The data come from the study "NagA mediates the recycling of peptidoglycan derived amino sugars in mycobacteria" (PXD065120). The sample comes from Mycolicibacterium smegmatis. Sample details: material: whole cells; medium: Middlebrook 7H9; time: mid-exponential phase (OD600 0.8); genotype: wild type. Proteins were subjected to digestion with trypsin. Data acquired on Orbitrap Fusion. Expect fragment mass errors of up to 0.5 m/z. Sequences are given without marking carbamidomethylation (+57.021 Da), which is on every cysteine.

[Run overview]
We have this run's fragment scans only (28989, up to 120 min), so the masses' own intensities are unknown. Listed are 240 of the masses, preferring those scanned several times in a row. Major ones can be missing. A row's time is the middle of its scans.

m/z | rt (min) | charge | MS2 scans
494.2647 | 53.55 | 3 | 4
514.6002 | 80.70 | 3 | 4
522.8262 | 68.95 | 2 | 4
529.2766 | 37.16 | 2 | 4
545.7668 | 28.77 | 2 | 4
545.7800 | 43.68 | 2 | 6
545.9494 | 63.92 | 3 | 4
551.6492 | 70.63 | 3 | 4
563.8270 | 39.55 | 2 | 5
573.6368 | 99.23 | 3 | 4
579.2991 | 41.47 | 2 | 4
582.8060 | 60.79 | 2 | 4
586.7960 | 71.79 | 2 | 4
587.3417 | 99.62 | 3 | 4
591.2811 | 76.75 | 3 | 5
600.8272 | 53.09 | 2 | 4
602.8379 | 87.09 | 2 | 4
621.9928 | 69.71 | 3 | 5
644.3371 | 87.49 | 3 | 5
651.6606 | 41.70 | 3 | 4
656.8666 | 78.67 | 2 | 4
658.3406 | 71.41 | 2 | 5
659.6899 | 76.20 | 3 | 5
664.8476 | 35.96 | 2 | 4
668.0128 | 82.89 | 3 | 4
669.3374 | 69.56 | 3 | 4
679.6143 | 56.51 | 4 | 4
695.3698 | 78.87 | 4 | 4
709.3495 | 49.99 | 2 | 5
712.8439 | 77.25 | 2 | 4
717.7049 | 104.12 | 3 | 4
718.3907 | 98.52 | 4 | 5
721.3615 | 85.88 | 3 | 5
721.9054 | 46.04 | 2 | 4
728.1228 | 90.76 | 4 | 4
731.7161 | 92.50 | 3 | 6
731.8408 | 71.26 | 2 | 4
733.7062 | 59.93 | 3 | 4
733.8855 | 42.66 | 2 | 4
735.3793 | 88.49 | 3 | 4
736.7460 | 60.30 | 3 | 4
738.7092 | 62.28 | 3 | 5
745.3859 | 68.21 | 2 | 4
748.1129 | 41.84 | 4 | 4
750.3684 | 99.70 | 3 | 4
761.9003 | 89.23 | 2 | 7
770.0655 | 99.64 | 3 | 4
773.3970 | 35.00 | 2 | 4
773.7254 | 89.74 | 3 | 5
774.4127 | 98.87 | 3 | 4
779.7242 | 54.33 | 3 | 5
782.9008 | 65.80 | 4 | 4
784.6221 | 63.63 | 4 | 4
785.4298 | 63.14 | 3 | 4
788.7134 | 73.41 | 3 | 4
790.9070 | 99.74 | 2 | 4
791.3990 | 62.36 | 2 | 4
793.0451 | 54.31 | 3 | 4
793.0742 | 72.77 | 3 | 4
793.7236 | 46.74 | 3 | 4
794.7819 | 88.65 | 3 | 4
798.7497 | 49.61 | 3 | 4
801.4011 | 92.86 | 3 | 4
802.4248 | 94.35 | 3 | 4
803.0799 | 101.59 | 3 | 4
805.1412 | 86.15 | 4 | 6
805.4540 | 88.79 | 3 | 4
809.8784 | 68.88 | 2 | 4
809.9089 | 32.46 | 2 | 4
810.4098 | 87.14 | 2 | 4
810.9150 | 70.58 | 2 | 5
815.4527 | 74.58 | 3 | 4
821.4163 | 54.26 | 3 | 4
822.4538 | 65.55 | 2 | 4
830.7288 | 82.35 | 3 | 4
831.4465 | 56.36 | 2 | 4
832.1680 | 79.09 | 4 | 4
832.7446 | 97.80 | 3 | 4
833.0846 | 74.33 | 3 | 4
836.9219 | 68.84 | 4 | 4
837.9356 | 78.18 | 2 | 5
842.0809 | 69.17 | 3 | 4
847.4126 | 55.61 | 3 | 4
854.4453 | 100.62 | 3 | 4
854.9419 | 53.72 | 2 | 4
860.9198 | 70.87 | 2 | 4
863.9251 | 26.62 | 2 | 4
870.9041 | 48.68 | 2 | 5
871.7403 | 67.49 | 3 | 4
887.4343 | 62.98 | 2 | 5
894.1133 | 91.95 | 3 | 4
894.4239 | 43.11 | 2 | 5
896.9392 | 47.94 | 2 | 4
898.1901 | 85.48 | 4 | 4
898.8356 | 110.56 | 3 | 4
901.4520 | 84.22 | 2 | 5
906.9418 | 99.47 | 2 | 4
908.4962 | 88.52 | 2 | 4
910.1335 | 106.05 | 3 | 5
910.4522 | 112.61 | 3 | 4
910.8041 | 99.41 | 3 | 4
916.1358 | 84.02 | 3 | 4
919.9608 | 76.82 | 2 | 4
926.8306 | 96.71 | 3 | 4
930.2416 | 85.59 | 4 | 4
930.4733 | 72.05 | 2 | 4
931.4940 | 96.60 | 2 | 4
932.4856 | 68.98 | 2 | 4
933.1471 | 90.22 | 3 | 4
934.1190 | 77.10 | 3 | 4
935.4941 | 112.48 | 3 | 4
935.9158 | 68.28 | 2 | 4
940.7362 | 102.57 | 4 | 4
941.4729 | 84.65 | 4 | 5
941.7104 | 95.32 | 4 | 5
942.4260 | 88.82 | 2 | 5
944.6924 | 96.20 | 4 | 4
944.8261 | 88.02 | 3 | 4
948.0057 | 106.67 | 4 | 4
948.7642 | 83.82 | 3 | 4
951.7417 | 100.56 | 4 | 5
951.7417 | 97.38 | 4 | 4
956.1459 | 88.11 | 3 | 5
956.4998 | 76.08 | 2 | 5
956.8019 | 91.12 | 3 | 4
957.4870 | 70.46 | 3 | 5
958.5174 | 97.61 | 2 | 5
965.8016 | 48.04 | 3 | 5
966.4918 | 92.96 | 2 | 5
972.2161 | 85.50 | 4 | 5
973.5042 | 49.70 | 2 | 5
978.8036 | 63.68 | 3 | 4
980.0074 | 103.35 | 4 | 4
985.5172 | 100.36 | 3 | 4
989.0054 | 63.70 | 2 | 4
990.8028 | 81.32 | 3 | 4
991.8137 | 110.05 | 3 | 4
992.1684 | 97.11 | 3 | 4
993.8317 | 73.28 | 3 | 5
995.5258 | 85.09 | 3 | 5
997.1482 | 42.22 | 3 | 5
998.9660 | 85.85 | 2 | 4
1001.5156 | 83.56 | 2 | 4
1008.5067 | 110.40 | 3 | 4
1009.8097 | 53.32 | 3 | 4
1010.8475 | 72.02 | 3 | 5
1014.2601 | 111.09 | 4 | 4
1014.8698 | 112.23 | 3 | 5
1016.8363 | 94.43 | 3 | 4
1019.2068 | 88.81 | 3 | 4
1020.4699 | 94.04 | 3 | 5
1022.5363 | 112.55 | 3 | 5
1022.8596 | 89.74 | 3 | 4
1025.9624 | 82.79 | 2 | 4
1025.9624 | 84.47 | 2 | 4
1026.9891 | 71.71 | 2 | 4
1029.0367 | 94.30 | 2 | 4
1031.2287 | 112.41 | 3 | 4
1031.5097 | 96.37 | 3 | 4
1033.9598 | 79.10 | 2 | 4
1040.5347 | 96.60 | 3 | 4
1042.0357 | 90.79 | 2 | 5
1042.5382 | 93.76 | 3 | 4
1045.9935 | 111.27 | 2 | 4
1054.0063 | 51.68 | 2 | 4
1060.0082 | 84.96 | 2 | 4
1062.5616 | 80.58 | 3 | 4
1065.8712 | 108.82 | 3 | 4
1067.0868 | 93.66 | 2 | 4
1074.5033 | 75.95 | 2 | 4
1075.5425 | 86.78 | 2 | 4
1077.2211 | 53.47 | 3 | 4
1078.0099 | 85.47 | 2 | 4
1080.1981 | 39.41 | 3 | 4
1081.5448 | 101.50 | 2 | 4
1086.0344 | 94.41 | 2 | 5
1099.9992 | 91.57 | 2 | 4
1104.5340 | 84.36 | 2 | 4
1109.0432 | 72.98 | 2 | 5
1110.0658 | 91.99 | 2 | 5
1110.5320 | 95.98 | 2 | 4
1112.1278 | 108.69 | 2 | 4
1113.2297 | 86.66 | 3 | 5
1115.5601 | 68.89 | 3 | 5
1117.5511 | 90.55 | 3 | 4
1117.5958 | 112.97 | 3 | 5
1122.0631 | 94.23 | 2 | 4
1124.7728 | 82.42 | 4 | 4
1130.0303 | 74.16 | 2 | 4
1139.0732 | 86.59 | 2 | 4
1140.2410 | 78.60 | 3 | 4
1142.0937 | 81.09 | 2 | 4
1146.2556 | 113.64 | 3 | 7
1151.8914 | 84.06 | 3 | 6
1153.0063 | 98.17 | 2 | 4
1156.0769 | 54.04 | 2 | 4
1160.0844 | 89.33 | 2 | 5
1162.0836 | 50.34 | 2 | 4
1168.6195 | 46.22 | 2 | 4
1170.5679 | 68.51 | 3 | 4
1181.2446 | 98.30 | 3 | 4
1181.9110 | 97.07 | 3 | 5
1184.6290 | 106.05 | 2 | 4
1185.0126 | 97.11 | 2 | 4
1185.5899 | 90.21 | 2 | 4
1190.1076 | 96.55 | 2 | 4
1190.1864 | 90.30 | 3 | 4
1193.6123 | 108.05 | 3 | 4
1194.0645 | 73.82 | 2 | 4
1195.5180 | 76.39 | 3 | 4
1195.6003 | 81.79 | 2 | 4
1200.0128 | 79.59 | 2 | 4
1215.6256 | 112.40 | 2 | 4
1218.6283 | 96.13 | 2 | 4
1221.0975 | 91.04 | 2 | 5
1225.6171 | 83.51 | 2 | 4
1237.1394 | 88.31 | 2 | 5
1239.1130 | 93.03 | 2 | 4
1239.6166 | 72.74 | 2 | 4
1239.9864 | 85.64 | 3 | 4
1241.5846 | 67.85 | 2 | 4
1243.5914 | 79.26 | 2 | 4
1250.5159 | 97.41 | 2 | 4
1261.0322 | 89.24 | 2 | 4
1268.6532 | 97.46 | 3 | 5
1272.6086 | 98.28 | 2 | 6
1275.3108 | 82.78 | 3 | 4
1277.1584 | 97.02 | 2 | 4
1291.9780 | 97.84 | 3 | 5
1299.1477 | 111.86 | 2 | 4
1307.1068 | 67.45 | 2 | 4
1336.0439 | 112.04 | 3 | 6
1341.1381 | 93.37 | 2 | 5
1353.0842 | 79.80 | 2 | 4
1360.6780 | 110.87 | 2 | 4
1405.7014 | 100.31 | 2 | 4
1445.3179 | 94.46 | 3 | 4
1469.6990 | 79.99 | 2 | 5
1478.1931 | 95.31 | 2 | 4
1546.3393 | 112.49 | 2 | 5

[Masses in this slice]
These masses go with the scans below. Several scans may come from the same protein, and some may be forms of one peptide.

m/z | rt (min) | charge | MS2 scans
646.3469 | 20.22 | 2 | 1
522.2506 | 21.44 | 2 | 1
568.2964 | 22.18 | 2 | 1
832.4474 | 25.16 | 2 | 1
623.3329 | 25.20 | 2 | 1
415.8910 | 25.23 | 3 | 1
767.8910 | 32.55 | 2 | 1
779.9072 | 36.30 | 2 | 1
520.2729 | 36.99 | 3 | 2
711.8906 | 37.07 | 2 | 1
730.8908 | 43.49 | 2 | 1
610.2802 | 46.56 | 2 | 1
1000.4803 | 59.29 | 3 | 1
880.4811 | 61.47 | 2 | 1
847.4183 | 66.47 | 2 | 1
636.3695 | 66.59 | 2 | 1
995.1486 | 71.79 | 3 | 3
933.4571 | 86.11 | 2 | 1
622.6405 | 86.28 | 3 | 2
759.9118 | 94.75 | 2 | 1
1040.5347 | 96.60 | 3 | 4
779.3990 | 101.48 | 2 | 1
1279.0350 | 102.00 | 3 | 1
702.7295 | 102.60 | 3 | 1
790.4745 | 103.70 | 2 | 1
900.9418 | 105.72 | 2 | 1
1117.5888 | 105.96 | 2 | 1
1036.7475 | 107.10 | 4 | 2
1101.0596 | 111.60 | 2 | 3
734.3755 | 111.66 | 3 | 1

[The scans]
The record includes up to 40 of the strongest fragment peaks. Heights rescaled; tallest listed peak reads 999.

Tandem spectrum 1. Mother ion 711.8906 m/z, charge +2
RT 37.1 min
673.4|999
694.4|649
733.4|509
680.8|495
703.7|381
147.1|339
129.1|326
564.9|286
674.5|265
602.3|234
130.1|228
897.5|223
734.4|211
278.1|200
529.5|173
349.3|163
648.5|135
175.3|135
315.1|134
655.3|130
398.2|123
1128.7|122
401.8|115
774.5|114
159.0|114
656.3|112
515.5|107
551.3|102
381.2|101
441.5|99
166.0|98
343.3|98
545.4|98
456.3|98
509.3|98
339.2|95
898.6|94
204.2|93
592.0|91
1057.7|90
What each peak is:
147.1,y1
129.1,y1-H2O
602.3,y6
897.5,y9
315.1,y3-H2O
398.2,b3
159.0,imm. W
381.2,b3-NH3
509.3,b4-NH3
898.6,y9 13C
204.2,y2
Putative IDs:
  NPWKPVVPTAEGK (0.99)
Protein: Cytochrome bc1 complex Rieske iron-sulfur subunit (qcrA, I7GD61)

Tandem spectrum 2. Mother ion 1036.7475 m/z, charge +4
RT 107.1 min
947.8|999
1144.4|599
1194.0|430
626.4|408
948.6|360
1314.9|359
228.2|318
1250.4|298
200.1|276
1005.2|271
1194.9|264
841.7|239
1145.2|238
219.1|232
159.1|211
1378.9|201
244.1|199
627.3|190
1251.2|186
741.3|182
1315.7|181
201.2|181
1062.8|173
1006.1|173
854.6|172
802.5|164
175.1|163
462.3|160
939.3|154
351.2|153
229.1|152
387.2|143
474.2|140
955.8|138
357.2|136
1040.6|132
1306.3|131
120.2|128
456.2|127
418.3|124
What each peak is:
947.8,y16^2
1144.4,y19^2
1194.0,y20^2
626.4,y5
1314.9,y22^2
1250.4,y21^2
1005.2,y17^2
841.7,y14^2
219.1,b2
159.1,imm. W
1378.9,y23^2
627.3,y5 13C
741.3,y6
1062.8,y18^2
854.6,y7
802.5,b7
175.1,y1
462.3,b4
1040.6,y8
120.2,imm. F
418.3,y3
Putative IDs:
  FADQLNLSSALDIQELVYDDPDRADVAEWLDAHGWR (0.99)
Protein: Putative S-adenosyl-L-methionine-dependent methyltransferase MSMEG_0095/MSMEI_0092 (MSMEG_0095, A0QNM2)

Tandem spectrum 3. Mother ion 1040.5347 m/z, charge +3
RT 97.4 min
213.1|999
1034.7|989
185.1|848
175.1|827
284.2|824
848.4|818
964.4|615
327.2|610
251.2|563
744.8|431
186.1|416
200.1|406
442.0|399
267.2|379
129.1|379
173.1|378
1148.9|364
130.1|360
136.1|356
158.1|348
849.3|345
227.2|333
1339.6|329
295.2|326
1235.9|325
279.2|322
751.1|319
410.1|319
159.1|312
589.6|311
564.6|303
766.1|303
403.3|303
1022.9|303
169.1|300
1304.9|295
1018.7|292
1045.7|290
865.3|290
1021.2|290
What each peak is:
1034.7,precursor-H2O^3
175.1,y1
964.4,y8
251.2,b5^2
744.8,y13^2
1148.9,y19^2
136.1,imm. Y
766.1,b12^2 or y19^3
1021.2,y9
Putative IDs:
  TKSIAWHWELMFTRPLTGYDIAAQQR (0.35)
Protein: Zinc-type alcohol dehydrogenase-like protein (MSMEG_5164, A0R2M2), if the peptide is right

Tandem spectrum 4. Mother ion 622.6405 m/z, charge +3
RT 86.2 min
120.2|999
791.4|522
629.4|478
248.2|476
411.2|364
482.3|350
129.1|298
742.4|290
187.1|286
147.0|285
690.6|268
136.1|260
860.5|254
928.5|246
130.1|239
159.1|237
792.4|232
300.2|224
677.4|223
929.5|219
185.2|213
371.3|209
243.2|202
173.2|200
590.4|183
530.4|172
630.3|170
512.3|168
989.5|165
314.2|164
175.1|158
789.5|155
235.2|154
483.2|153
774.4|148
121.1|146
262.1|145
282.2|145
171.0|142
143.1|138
What each peak is:
120.2,imm. F
791.4,b7
629.4,y5
248.2,y2
411.2,y3
482.3,y4
129.1,y1-H2O
742.4,y6
147.0,y1
136.1,imm. Y
860.5,b15^2 or y15-H2O^2
928.5,y8
792.4,b7 13C
677.4,b6
530.4,b5
630.3,y5 13C
512.3,b5-H2O
314.2,b3
483.2,y4 13C
774.4,b7-NH3
Putative IDs:
  KGQESFNFGELFAYTK (0.99)
Protein: Cytochrome bc1 complex Rieske iron-sulfur subunit (qcrA, I7GD61)

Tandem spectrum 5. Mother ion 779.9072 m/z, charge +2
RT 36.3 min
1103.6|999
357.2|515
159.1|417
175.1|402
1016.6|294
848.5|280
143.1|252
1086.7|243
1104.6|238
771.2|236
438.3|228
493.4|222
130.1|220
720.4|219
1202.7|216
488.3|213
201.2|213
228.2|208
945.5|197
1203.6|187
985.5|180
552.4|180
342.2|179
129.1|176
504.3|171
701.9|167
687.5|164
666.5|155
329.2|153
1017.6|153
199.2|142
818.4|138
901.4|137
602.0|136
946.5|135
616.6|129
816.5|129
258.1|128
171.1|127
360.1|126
What each peak is:
1103.6,y10
357.2,b4
175.1,y1
1016.6,y9
1104.6,y10 13C
771.2,precursor-H2O^2
438.3,b5-H2O
1202.7,y11
488.3,y4
228.2,b3
945.5,y8
1203.6,y11 13C
552.4,y10^2
342.2,y3-NH3
129.1,a2
701.9,y13^2
687.5,y6
666.5,y12^2
329.2,a4
1017.6,y9 13C
602.0,y11^2
946.5,y8 13C
816.5,y7
Putative IDs:
  VGAEVSAEEAKELAR (0.99)
Protein: Endoribonuclease L-PSP family (MSMEI_6031, I7FUB6)

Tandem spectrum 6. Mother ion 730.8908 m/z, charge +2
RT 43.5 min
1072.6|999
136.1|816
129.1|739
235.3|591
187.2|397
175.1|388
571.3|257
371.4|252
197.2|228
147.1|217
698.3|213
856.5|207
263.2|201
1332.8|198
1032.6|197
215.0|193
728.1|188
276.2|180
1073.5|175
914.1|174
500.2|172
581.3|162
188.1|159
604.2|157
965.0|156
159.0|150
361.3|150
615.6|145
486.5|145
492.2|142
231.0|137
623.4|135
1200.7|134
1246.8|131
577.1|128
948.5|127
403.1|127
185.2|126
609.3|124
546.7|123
What each peak is:
1072.6,y9
175.1,y1
371.4,b3-H2O
1332.8,y11
276.2,b2
1073.5,y9 13C
500.2,y4-NH3
604.2,y5
361.3,a3
615.6,b5
486.5,b4
Putative IDs:
  KFIPEEISVQDR (0.99)
Protein: Cytochrome bc1 complex Rieske iron-sulfur subunit (qcrA, I7GD61)

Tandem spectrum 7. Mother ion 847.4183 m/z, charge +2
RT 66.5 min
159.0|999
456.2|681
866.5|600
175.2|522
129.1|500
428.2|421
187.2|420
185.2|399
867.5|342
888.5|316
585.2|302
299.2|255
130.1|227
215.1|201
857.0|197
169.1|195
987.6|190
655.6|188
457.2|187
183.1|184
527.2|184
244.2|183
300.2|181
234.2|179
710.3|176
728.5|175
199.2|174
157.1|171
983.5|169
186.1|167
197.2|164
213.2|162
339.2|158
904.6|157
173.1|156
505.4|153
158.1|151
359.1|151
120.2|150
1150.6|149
What each peak is:
456.2,b4-NH3
175.2,y1
888.5,y7
987.6,y8
457.2,b4-NH3 13C
527.2,y4-NH3
244.2,b2-H2O
234.2,a2
157.1,y1-H2O
359.1,b3
120.2,imm. F
1150.6,b10
Putative IDs:
  NFPNSFVQTDLQQR (0.90)
Protein: Isochorismatase hydrolase (MSMEG_4976, A0R239)

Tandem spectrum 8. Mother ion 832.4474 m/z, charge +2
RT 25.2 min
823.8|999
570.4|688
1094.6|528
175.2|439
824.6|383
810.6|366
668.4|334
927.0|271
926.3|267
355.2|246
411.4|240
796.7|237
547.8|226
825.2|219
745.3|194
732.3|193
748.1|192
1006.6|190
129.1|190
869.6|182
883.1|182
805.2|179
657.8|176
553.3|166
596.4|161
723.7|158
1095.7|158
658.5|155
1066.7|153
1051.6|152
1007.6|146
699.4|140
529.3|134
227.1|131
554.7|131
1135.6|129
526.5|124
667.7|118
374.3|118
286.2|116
What each peak is:
823.8,precursor-H2O^2
570.4,y5
1094.6,b10
175.2,y1
1006.6,y9
869.6,y8
596.4,b11^2
1095.7,b10 13C
658.5,b6
1066.7,a10
1007.6,y9 13C
699.4,y6
529.3,b5
1135.6,y10
374.3,y3
286.2,y2-NH3
Putative IDs:
  SATLREHGIEPVAQR (0.99)
Protein: Putative S-adenosyl-L-methionine-dependent methyltransferase MSMEG_0095/MSMEI_0092 (MSMEG_0095, A0QNM2)

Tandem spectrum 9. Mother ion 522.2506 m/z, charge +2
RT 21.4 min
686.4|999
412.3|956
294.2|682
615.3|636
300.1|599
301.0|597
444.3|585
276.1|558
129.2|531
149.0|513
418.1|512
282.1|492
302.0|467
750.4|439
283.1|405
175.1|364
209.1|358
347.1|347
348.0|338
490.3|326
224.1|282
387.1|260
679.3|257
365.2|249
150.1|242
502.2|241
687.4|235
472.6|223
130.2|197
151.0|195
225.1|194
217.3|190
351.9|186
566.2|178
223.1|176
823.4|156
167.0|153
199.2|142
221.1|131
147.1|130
What each peak is:
294.2,b3
444.3,y7^2
276.1,b3-H2O
129.2,a2
750.4,y6
175.1,y1
679.3,y5
365.2,b4
566.2,y4
Putative IDs:
  GVHALDEM[Oxidation]R (0.99)
Protein: Putative S-adenosyl-L-methionine-dependent methyltransferase MSMEG_0095/MSMEI_0092 (MSMEG_0095, A0QNM2)

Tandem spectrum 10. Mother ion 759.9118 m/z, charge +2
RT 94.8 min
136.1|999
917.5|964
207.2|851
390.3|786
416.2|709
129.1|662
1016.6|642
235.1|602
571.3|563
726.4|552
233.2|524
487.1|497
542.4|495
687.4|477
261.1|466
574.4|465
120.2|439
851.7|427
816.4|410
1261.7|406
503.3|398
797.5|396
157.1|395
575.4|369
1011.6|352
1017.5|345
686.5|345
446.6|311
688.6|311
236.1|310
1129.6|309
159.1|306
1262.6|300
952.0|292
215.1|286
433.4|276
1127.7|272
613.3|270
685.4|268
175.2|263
What each peak is:
917.5,y9
390.3,b3
416.2,y4
1016.6,y10
233.2,a2
487.1,y5
687.4,y7
261.1,b2
574.4,y6
120.2,imm. F
816.4,y8
503.3,b4
157.1,y1-H2O
1017.5,y10 13C
1129.6,y11
685.4,b6-H2O
175.2,y1
Putative IDs:
  LFELVTELSAPGSR (0.99)
Protein: Putative S-adenosyl-L-methionine-dependent methyltransferase MSMEG_0095/MSMEI_0092 (MSMEG_0095, A0QNM2)

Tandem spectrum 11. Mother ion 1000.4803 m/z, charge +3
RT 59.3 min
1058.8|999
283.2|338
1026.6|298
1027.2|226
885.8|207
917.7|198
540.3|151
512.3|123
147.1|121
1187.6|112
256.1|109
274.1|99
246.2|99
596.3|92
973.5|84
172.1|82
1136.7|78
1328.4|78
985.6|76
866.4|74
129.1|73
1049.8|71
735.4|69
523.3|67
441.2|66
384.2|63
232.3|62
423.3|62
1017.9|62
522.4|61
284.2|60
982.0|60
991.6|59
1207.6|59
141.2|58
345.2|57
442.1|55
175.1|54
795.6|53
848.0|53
What each peak is:
1058.8,y19^2
885.8,y25^3
917.7,y16^2
147.1,y1
256.1,b3-H2O
274.1,b3
246.2,y2
1328.4,y25^2
866.4,b10-H2O
129.1,y1-H2O
1207.6,y10
141.2,b2-H2O
345.2,b4
Putative IDs:
  GTDAPGQTGVPGQPTDAELAEM[Oxidation]SREELVK (0.90)
Protein: Cytochrome bc1 complex Rieske iron-sulfur subunit (qcrA, I7GD61)

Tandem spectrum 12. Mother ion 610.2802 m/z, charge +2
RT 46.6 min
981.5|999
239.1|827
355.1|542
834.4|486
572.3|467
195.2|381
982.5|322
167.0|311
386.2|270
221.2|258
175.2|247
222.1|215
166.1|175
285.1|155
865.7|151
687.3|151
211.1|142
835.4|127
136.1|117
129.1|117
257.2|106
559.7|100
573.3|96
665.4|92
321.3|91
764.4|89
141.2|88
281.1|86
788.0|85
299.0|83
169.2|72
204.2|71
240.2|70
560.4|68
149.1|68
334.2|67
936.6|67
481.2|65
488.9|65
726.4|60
What each peak is:
981.5,y7
239.1,b2
834.4,y6
572.3,y4
982.5,y7 13C
386.2,b3
221.2,b2-H2O
175.2,y1
687.3,y5
211.1,a2
835.4,y6 13C
136.1,imm. Y
573.3,y4 13C
Putative IDs:
  THFFDAYYR (0.99)
Protein: Putative S-adenosyl-L-methionine-dependent methyltransferase MSMEG_0095/MSMEI_0092 (MSMEG_0095, A0QNM2)

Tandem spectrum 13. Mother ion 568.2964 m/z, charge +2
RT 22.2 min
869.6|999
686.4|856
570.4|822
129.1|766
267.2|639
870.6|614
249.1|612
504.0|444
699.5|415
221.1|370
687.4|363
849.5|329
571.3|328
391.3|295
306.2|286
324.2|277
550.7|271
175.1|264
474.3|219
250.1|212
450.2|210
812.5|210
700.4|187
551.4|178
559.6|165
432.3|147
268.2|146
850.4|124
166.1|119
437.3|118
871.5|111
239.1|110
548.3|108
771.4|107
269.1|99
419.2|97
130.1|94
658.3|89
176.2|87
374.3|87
Compared with scan 8, this peptide measures about 528.30 Da lighter. The peaks in common include that scan's y1, y3, y5, y6 and y8.
What each peak is:
869.6,y8
570.4,y5
267.2,b2
870.6,y8 13C
249.1,b2-H2O
504.0,y9^2
699.5,y6
571.3,y5 13C
306.2,b3-H2O
324.2,b3
175.1,y1
812.5,y7
700.4,y6 13C
559.6,precursor-H2O^2
437.3,b4
239.1,a2
548.3,b5-H2O
419.2,b4-H2O
374.3,y3
Putative IDs:
  EHGIEPVAQR (0.99)
Protein: Putative S-adenosyl-L-methionine-dependent methyltransferase MSMEG_0095/MSMEI_0092 (MSMEG_0095, A0QNM2)

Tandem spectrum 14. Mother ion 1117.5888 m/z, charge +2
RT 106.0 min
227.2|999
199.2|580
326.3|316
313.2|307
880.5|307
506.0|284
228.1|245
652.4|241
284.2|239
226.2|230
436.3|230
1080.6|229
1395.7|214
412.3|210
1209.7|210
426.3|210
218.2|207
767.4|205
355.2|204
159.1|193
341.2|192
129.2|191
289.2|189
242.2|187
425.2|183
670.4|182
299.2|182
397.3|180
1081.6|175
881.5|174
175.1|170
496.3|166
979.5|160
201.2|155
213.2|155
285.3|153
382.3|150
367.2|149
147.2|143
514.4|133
What each peak is:
227.2,b2
199.2,a2
326.3,b3
880.5,y8
652.4,y6
436.3,y4 or b5-H2O
1080.6,y10
1395.7,y12
1209.7,y11
426.3,a5
218.2,y2
767.4,y7
159.1,imm. W
129.2,y1-H2O
289.2,y3
397.3,b4
1081.6,y10 13C
881.5,y8 13C
979.5,y9
201.2,y2-NH3
147.2,y1
Putative IDs:
  ILVAGAGTGVWETVLDSEFAAK (0.99)
Protein: Putative S-adenosyl-L-methionine-dependent methyltransferase MSMEG_0095/MSMEI_0092 (MSMEG_0095, A0QNM2)

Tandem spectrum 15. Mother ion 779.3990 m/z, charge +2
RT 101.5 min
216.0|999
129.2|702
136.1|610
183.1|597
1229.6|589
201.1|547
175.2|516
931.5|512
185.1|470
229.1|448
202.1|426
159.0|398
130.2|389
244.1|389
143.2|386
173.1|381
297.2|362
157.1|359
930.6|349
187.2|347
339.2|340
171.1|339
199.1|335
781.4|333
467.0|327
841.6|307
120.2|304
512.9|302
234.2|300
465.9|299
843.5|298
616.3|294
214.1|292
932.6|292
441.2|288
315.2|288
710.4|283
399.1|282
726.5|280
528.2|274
What each peak is:
216.0,b2
1229.6,y11
175.2,y1
157.1,y1-H2O
199.1,b2-NH3
841.6,y7
120.2,imm. F
214.1,y2-H2O
399.1,b4-NH3
726.5,y6
Putative IDs:
  SQISTSLDFFLSGR (0.90)
Protein: Sodium:solute symporter (MSMEG_3689, A0QYK4)

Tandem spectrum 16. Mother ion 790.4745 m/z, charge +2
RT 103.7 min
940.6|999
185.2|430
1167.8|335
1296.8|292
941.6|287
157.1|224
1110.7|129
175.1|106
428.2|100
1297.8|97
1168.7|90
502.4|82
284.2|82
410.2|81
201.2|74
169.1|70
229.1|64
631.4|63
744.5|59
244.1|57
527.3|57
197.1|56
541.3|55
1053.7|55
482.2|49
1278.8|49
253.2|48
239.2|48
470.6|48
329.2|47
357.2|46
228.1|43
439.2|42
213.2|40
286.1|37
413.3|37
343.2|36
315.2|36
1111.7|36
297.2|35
What each peak is:
940.6,y8
185.2,b2
1167.8,y11
1296.8,y12
941.6,y8 13C
157.1,a2 or y1-H2O
1110.7,y10
175.1,y1
1297.8,y12 13C
1168.7,y11 13C
502.4,y4
284.2,b3
631.4,y5
744.5,y6
527.3,b6
1053.7,y9
1278.8,y12-H2O
413.3,b4
1111.7,y10 13C
Putative IDs:
  ALVEGGLPVIELTLR (0.99)
Protein: 2-dehydro-3-deoxy-phosphogluconate aldolase (eda, A0QP88)

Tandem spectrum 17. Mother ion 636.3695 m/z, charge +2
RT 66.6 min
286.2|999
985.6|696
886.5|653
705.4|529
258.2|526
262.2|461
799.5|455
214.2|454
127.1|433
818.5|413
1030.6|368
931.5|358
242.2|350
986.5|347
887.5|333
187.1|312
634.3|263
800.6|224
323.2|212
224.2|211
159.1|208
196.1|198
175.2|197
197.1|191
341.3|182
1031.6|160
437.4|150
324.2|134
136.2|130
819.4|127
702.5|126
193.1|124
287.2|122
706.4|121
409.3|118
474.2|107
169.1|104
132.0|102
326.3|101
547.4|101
What each peak is:
705.4,y7
262.2,y2
214.2,a2
818.5,y8
1030.6,y10
931.5,y9
242.2,b2
634.3,y6
323.2,b3-H2O
224.2,b2-H2O
175.2,y1
341.3,b3
1031.6,y10 13C
437.4,b4-NH3
819.4,y8 13C
706.4,y7 13C
547.4,y5
Putative IDs:
  QIVILASGLDSR (0.99)
Protein: Putative S-adenosyl-L-methionine-dependent methyltransferase MSMEG_0095/MSMEI_0092 (MSMEG_0095, A0QNM2)

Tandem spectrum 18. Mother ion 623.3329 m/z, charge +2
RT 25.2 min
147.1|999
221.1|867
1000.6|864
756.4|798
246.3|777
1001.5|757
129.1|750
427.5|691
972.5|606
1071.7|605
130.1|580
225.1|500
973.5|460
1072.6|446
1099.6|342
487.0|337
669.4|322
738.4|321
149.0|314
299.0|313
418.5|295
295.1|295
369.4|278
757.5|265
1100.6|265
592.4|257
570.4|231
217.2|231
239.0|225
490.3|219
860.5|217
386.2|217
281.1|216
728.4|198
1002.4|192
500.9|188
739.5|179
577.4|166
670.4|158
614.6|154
What each peak is:
147.1,y1
1000.6,b10
756.4,b8
246.3,y2
129.1,y1-H2O
427.5,b9^2
1099.6,b11
669.4,b7
738.4,b8-H2O
369.4,b4-NH3
757.5,b8 13C
1100.6,b11 13C
490.3,y4
860.5,y8
386.2,b4
728.4,a8
500.9,b10^2
739.5,b8-H2O 13C
577.4,y5
670.4,b7 13C
614.6,precursor-H2O^2
Putative IDs:
  ATGRPGESPFVK (0.99)
Protein: Cytochrome bc1 complex Rieske iron-sulfur subunit (qcrA, I7GD61)

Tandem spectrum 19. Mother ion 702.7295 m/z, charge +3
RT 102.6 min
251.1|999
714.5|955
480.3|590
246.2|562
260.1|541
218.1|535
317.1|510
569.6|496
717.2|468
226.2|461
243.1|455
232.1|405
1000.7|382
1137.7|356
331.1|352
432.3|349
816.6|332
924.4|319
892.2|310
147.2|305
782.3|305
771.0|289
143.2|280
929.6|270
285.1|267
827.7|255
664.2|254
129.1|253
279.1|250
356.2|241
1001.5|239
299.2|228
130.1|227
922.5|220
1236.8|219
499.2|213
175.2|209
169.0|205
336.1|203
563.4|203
What each peak is:
246.2,y2
260.1,b2
317.1,b3
569.6,y11^2
232.1,a2
1000.7,y10
1137.7,y11
432.3,y4
816.6,y8
924.4,y19^2
147.2,y1
782.3,y16^2
929.6,y9
129.1,y1-H2O
1001.5,y10 13C
299.2,b3-H2O
1236.8,y12
Putative IDs:
  VCGLNALAAVHALVGIDSVVK (0.99)
Protein: Endoribonuclease L-PSP family (MSMEI_6031, I7FUB6)

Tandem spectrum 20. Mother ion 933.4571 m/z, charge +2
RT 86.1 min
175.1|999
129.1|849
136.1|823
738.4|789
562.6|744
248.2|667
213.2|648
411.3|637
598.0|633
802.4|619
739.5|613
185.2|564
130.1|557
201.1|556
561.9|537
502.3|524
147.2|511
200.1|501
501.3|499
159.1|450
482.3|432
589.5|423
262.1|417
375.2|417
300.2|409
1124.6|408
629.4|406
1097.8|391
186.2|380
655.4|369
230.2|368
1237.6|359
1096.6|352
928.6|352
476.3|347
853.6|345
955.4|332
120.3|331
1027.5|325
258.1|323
The same neutral mass as scan 4, at another charge and at about the same time. Shared peaks include scan 4's y1, y2, y3, y4, y5 and y8.
What each peak is:
129.1,y1-H2O
136.1,imm. Y
248.2,y2
411.3,y3
147.2,y1
482.3,y4
1124.6,b10
629.4,y5
1237.6,b11
928.6,y8
120.3,imm. F
Putative IDs:
  KGQESFNFGELFAYTK (0.99)
Protein: Cytochrome bc1 complex Rieske iron-sulfur subunit (qcrA, I7GD61)

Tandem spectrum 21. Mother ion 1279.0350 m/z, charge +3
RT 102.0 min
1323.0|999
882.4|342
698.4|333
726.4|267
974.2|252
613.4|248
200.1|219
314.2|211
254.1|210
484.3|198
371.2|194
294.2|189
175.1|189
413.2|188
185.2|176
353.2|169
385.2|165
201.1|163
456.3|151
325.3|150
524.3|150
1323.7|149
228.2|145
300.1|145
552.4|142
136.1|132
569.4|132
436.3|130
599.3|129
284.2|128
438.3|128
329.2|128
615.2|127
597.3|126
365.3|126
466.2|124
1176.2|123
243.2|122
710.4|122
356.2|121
What each peak is:
1323.0,y25^2
882.4,y25^3
698.4,a7
726.4,b7
974.2,y18^2
314.2,b3
484.3,b5
175.1,y1
185.2,b2
385.2,y3
136.1,imm. Y
436.3,y8^2
597.3,b6
466.2,b5-H2O
1176.2,y22^2
Putative IDs:
  LAELGIELPGVVPPVAAYVPAVHTGNHVYTSGQLPIR (0.90)
Protein: Endoribonuclease L-PSP family (MSMEI_6031, I7FUB6)

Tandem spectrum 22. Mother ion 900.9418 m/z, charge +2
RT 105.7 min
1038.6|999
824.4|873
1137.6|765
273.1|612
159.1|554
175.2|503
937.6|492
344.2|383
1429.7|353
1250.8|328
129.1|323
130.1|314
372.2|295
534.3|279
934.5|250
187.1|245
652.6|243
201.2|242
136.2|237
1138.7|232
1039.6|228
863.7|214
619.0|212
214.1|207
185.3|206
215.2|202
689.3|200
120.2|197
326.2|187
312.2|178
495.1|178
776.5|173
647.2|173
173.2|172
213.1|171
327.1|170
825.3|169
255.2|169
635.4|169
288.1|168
What each peak is:
1038.6,y9
824.4,y7
175.2,y1
937.6,y8
344.2,b3-H2O
136.2,imm. Y
1039.6,y9 13C
120.2,imm. F
825.3,y7 13C
635.4,y5-NH3
Putative IDs:
  DFVDAGGTTIATSNIYR (0.90)
Protein: Norsolorinic acid reductase (MSMEG_1751, A0QT85)

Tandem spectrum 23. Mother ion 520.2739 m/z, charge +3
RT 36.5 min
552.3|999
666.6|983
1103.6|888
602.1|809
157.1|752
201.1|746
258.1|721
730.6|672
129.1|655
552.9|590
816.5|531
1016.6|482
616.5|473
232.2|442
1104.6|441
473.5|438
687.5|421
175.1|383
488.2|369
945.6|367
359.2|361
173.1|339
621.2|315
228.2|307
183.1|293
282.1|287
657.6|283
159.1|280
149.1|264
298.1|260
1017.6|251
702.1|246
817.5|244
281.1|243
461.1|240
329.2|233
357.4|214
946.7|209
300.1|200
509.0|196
Same neutral mass as scan 5, at another charge and at about the same time. Recurring here: scan 5's y7, y8, y9, y10, y10^2, y11^2, y12^2 and y13^2.
What each peak is:
552.3,y10^2
666.6,y12^2
1103.6,y10
602.1,y11^2
157.1,b2
730.6,y14^2
129.1,a2
816.5,y7
1016.6,y9
616.5,y5
1104.6,y10 13C
473.5,y8^2
687.5,y6
175.1,y1
488.2,y4
945.6,y8
359.2,y3
228.2,b3
657.6,b13^2 or y12-H2O^2
1017.6,y9 13C
702.1,y13^2
817.5,y7 13C
329.2,a4
357.4,b4
946.7,y8 13C
509.0,y9^2
Putative IDs:
  VGAEVSAEEAKELAR (0.99)
Protein: Endoribonuclease L-PSP family (MSMEI_6031, I7FUB6)

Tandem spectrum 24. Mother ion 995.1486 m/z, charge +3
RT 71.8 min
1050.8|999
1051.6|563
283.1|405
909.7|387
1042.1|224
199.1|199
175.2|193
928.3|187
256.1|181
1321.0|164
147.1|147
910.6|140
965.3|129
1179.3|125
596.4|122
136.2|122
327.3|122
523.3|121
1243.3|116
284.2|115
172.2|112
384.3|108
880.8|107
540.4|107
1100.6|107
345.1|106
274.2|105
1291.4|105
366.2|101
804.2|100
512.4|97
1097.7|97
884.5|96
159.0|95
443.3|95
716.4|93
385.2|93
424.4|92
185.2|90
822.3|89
Compared with scan 11, this peptide measures about 16.00 Da lighter. Shared peaks include scan 11's b3, b4 and y1. Moved by the same mass, divided by the ion's charge: that scan's y16^2 to 909.7, y19^2 to 1050.8, y25^3 to 880.8.
What each peak is:
1050.8,y19^2
909.7,y16^2
256.1,b3-H2O
147.1,y1
1179.3,y22^2
596.4,y10^2
327.3,b4-H2O
1243.3,y23^2
880.8,y25^3
345.1,b4
274.2,b3
884.5,b10
159.0,b2
Putative IDs:
  GTDAPGQTGVPGQPTDAELAEMSREELVK (0.90)
Protein: Cytochrome bc1 complex Rieske iron-sulfur subunit (qcrA, I7GD61)

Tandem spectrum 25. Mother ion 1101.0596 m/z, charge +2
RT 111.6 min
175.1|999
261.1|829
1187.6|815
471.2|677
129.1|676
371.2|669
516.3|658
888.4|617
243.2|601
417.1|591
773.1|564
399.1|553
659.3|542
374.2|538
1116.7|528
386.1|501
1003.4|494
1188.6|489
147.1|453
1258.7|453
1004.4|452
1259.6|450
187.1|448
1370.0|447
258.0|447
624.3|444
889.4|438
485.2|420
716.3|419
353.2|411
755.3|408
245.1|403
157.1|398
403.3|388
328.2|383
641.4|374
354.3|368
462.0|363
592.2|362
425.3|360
What each peak is:
175.1,y1
1187.6,y11
129.1,a2
516.3,y4
888.4,y8
417.1,b4
399.1,b4-H2O
659.3,b6
1116.7,y10
1003.4,y9
1188.6,y11 13C
1258.7,y12
1259.6,y12 13C
889.4,y8 13C
716.3,b7 or y6
157.1,b2
403.3,y3
Putative IDs:
  GVMELEGVQAALDATAELLDR (0.99)
Protein: Isochorismatase hydrolase (MSMEG_4976, A0R239)

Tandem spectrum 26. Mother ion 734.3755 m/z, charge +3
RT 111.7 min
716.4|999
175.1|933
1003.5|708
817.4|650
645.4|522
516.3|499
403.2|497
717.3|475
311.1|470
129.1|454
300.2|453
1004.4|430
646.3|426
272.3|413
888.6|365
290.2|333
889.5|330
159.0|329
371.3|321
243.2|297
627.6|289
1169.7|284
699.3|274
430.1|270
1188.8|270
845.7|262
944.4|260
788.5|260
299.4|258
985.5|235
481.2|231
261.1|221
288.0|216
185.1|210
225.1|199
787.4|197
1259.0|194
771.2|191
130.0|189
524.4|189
Same neutral mass as scan 25, at another charge and at about the same time. Shared peaks include scan 25's y1, y3, y4, y8 and y9.
What each peak is:
716.4,y6 or b7
175.1,y1
1003.5,y9
817.4,y7
645.4,y5
516.3,y4
403.2,y3
129.1,a2
1004.4,y9 13C
888.6,y8
290.2,y2
1169.7,y11-H2O
699.3,b7-NH3 or y6-NH3
985.5,y9-H2O
787.4,a8
Putative IDs:
  GVMELEGVQAALDATAELLDR (0.99)
Protein: Isochorismatase hydrolase (MSMEG_4976, A0R239)

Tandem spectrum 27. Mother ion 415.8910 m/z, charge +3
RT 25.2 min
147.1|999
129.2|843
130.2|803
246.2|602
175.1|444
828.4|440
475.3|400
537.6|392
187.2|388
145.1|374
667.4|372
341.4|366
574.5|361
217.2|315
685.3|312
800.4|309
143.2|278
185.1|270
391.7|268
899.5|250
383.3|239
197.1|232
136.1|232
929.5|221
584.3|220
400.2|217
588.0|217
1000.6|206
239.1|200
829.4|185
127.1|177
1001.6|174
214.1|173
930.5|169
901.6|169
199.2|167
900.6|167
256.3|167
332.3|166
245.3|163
Same neutral mass as scan 18, at another charge and at about the same time. Shared peaks include that scan's b10, y1 and y2.
What each peak is:
147.1,y1
129.2,y1-H2O
246.2,y2
537.6,y10^2
145.1,a2
197.1,y3^2
588.0,y11^2
1000.6,b10
Putative IDs:
  ATGRPGESPFVK (0.99)
Protein: Cytochrome bc1 complex Rieske iron-sulfur subunit (qcrA, I7GD61)

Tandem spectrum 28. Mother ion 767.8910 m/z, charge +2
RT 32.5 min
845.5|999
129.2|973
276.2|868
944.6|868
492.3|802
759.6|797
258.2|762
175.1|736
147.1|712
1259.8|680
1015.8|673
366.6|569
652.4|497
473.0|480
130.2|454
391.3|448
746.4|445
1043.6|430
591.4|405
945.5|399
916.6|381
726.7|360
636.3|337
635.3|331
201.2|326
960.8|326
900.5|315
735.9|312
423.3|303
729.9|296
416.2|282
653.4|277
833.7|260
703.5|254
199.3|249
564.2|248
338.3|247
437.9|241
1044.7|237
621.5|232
What each peak is:
845.5,b7
129.2,y1-H2O
276.2,y2
944.6,b8
492.3,y4
147.1,y1
1259.8,b11
473.0,b8^2
391.3,y3
1043.6,b9
591.4,y5
945.5,b8 13C
635.3,b5
900.5,y8
423.3,b7^2
564.2,b4
1044.7,b9 13C
621.5,b11-H2O^2
Putative IDs:
  YRDEAPIVVTDEK (0.99)
Protein: Amidohydrolase (MSMEI_6371, I7GB20)

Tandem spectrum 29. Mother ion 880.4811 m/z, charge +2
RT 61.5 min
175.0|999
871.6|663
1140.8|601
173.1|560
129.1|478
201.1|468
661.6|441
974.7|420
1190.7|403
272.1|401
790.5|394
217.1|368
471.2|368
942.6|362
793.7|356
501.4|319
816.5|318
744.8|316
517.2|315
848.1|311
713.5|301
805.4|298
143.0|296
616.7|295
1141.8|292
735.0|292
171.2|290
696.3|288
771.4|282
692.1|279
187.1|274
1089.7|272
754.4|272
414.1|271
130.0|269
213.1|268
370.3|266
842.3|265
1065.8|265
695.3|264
What each peak is:
175.0,y1
871.6,precursor-H2O^2
173.1,a2
201.1,b2
661.6,y6
974.7,y9
1190.7,y11
272.1,b3
790.5,y7
793.7,b16^2
744.8,y14^2
517.2,y4
771.4,y15-H2O^2
1089.7,y10
Putative IDs:
  TVAANLTDALEGSTLKR (0.99)
Protein: Cytochrome bc1 complex Rieske iron-sulfur subunit (qcrA, I7GD61)

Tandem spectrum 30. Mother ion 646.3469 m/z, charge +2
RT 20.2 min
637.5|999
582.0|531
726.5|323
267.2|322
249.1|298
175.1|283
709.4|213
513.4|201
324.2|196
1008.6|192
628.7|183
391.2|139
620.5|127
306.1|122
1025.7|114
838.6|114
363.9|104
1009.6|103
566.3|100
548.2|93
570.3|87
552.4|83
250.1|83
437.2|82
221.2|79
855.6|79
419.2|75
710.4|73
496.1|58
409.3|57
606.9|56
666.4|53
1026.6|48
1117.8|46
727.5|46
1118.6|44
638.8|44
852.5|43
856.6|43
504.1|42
Relative to scan 13, this peptide measures about 156.10 Da heavier. The peaks in common include scan 13's b2, b3, b4 and y1. Moved by the same mass, divided by the ion's charge: scan 13's y5 to 726.5 (y6 here), y6 to 855.6 (y7 here), y8 to 1025.7 (y9 here), y9^2 to 582.0 (y10^2 here).
What each peak is:
637.5,precursor-H2O^2
582.0,y10^2
726.5,y6
267.2,b2
249.1,b2-H2O
175.1,y1
709.4,y6-NH3
513.4,y9^2 or y4-NH3
324.2,b3
1008.6,y9-NH3
306.1,b3-H2O
1025.7,y9
838.6,y7-NH3
363.9,y6^2
1009.6,y9-NH3 13C
566.3,b5
437.2,b4
855.6,y7
419.2,b4-H2O
710.4,y6-NH3 13C
409.3,a4
1026.6,y9 13C
1117.8,b10
727.5,y6 13C
856.6,y7 13C
Putative IDs:
  EHGIEPVAQRR (0.99)
Protein: Putative S-adenosyl-L-methionine-dependent methyltransferase MSMEG_0095/MSMEI_0092 (MSMEG_0095, A0QNM2)

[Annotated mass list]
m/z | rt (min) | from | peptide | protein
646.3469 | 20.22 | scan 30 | EHGIEPVAQRR | MSMEG_0095
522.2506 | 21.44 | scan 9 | GVHALDEM[Oxidation]R | MSMEG_0095
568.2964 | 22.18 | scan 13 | EHGIEPVAQR | MSMEG_0095
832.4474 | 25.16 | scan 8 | SATLREHGIEPVAQR | MSMEG_0095
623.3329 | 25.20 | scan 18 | ATGRPGESPFVK | qcrA
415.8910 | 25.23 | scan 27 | ATGRPGESPFVK | qcrA
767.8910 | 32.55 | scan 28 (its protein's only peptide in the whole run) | YRDEAPIVVTDEK | Amidohydrolase (I7GB20) (rests on one peptide)
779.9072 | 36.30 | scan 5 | VGAEVSAEEAKELAR | Endoribonuclease L-PSP family (I7FUB6)
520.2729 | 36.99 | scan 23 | VGAEVSAEEAKELAR | Endoribonuclease L-PSP family (I7FUB6)
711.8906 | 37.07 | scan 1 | NPWKPVVPTAEGK | qcrA
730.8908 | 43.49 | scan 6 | KFIPEEISVQDR | qcrA
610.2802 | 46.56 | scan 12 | THFFDAYYR | MSMEG_0095
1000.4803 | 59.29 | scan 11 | GTDAPGQTGVPGQPTDAELAEM[Oxidation]SREELVK | qcrA
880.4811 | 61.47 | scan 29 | TVAANLTDALEGSTLKR | qcrA
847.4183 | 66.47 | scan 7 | NFPNSFVQTDLQQR | Isochorismatase hydrolase (A0R239)
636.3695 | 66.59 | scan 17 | QIVILASGLDSR | MSMEG_0095
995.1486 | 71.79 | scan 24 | GTDAPGQTGVPGQPTDAELAEMSREELVK | qcrA
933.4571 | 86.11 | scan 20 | KGQESFNFGELFAYTK | qcrA
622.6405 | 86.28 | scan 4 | KGQESFNFGELFAYTK | qcrA
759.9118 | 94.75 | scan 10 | LFELVTELSAPGSR | MSMEG_0095
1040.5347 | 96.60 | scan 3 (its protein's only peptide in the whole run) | TKSIAWHWELMFTRPLTGYDIAAQQR (only a guess) | Zinc-type alcohol dehydrogenase-like protein (A0R2M2), if the peptide is right (rests on one peptide)
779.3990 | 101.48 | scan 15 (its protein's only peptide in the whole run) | SQISTSLDFFLSGR | Sodium:solute symporter (A0QYK4) (rests on one peptide)
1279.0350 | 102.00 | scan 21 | LAELGIELPGVVPPVAAYVPAVHTGNHVYTSGQLPIR | Endoribonuclease L-PSP family (I7FUB6)
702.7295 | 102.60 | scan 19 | VCGLNALAAVHALVGIDSVVK | Endoribonuclease L-PSP family (I7FUB6)
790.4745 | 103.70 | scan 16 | ALVEGGLPVIELTLR | eda
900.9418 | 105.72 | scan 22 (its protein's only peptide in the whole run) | DFVDAGGTTIATSNIYR | Norsolorinic acid reductase (A0QT85) (rests on one peptide)
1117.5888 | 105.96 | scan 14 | ILVAGAGTGVWETVLDSEFAAK | MSMEG_0095
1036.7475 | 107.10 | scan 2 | FADQLNLSSALDIQELVYDDPDRADVAEWLDAHGWR | MSMEG_0095
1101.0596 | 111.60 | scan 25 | GVMELEGVQAALDATAELLDR | Isochorismatase hydrolase (A0R239)
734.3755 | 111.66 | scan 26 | GVMELEGVQAALDATAELLDR | Isochorismatase hydrolase (A0R239)

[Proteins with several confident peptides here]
- Scans 1, 4, 6, 11, 18, 20, 24, 27 and 29: 6 peptides of Cytochrome bc1 complex Rieske iron-sulfur subunit (qcrA, I7GD61). These scans cover residues 29-57, 153-164, 176-192, 222-234, 257-268 and 329-344 of its 421 residues.
- Scans 2, 8, 9, 10, 12, 13, 14, 17 and 30: 9 peptides of Putative S-adenosyl-L-methionine-dependent methyltransferase MSMEG_0095/MSMEI_0092 (MSMEG_0095, A0QNM2). These scans cover residues 46-67, 90-98, 107-118, 143-158, 202-215, 239-274 and 277-285 of its 311 residues.
- Scans 5, 19, 21 and 23: 3 peptides of Endoribonuclease L-PSP family (MSMEI_6031, I7FUB6). These scans cover residues 10-46 and 56-91 of its 158 residues.
- Scans 7, 25 and 26: 2 peptides of Isochorismatase hydrolase (MSMEG_4976, A0R239). These scans cover residues 36-56 and 102-115 of its 198 residues.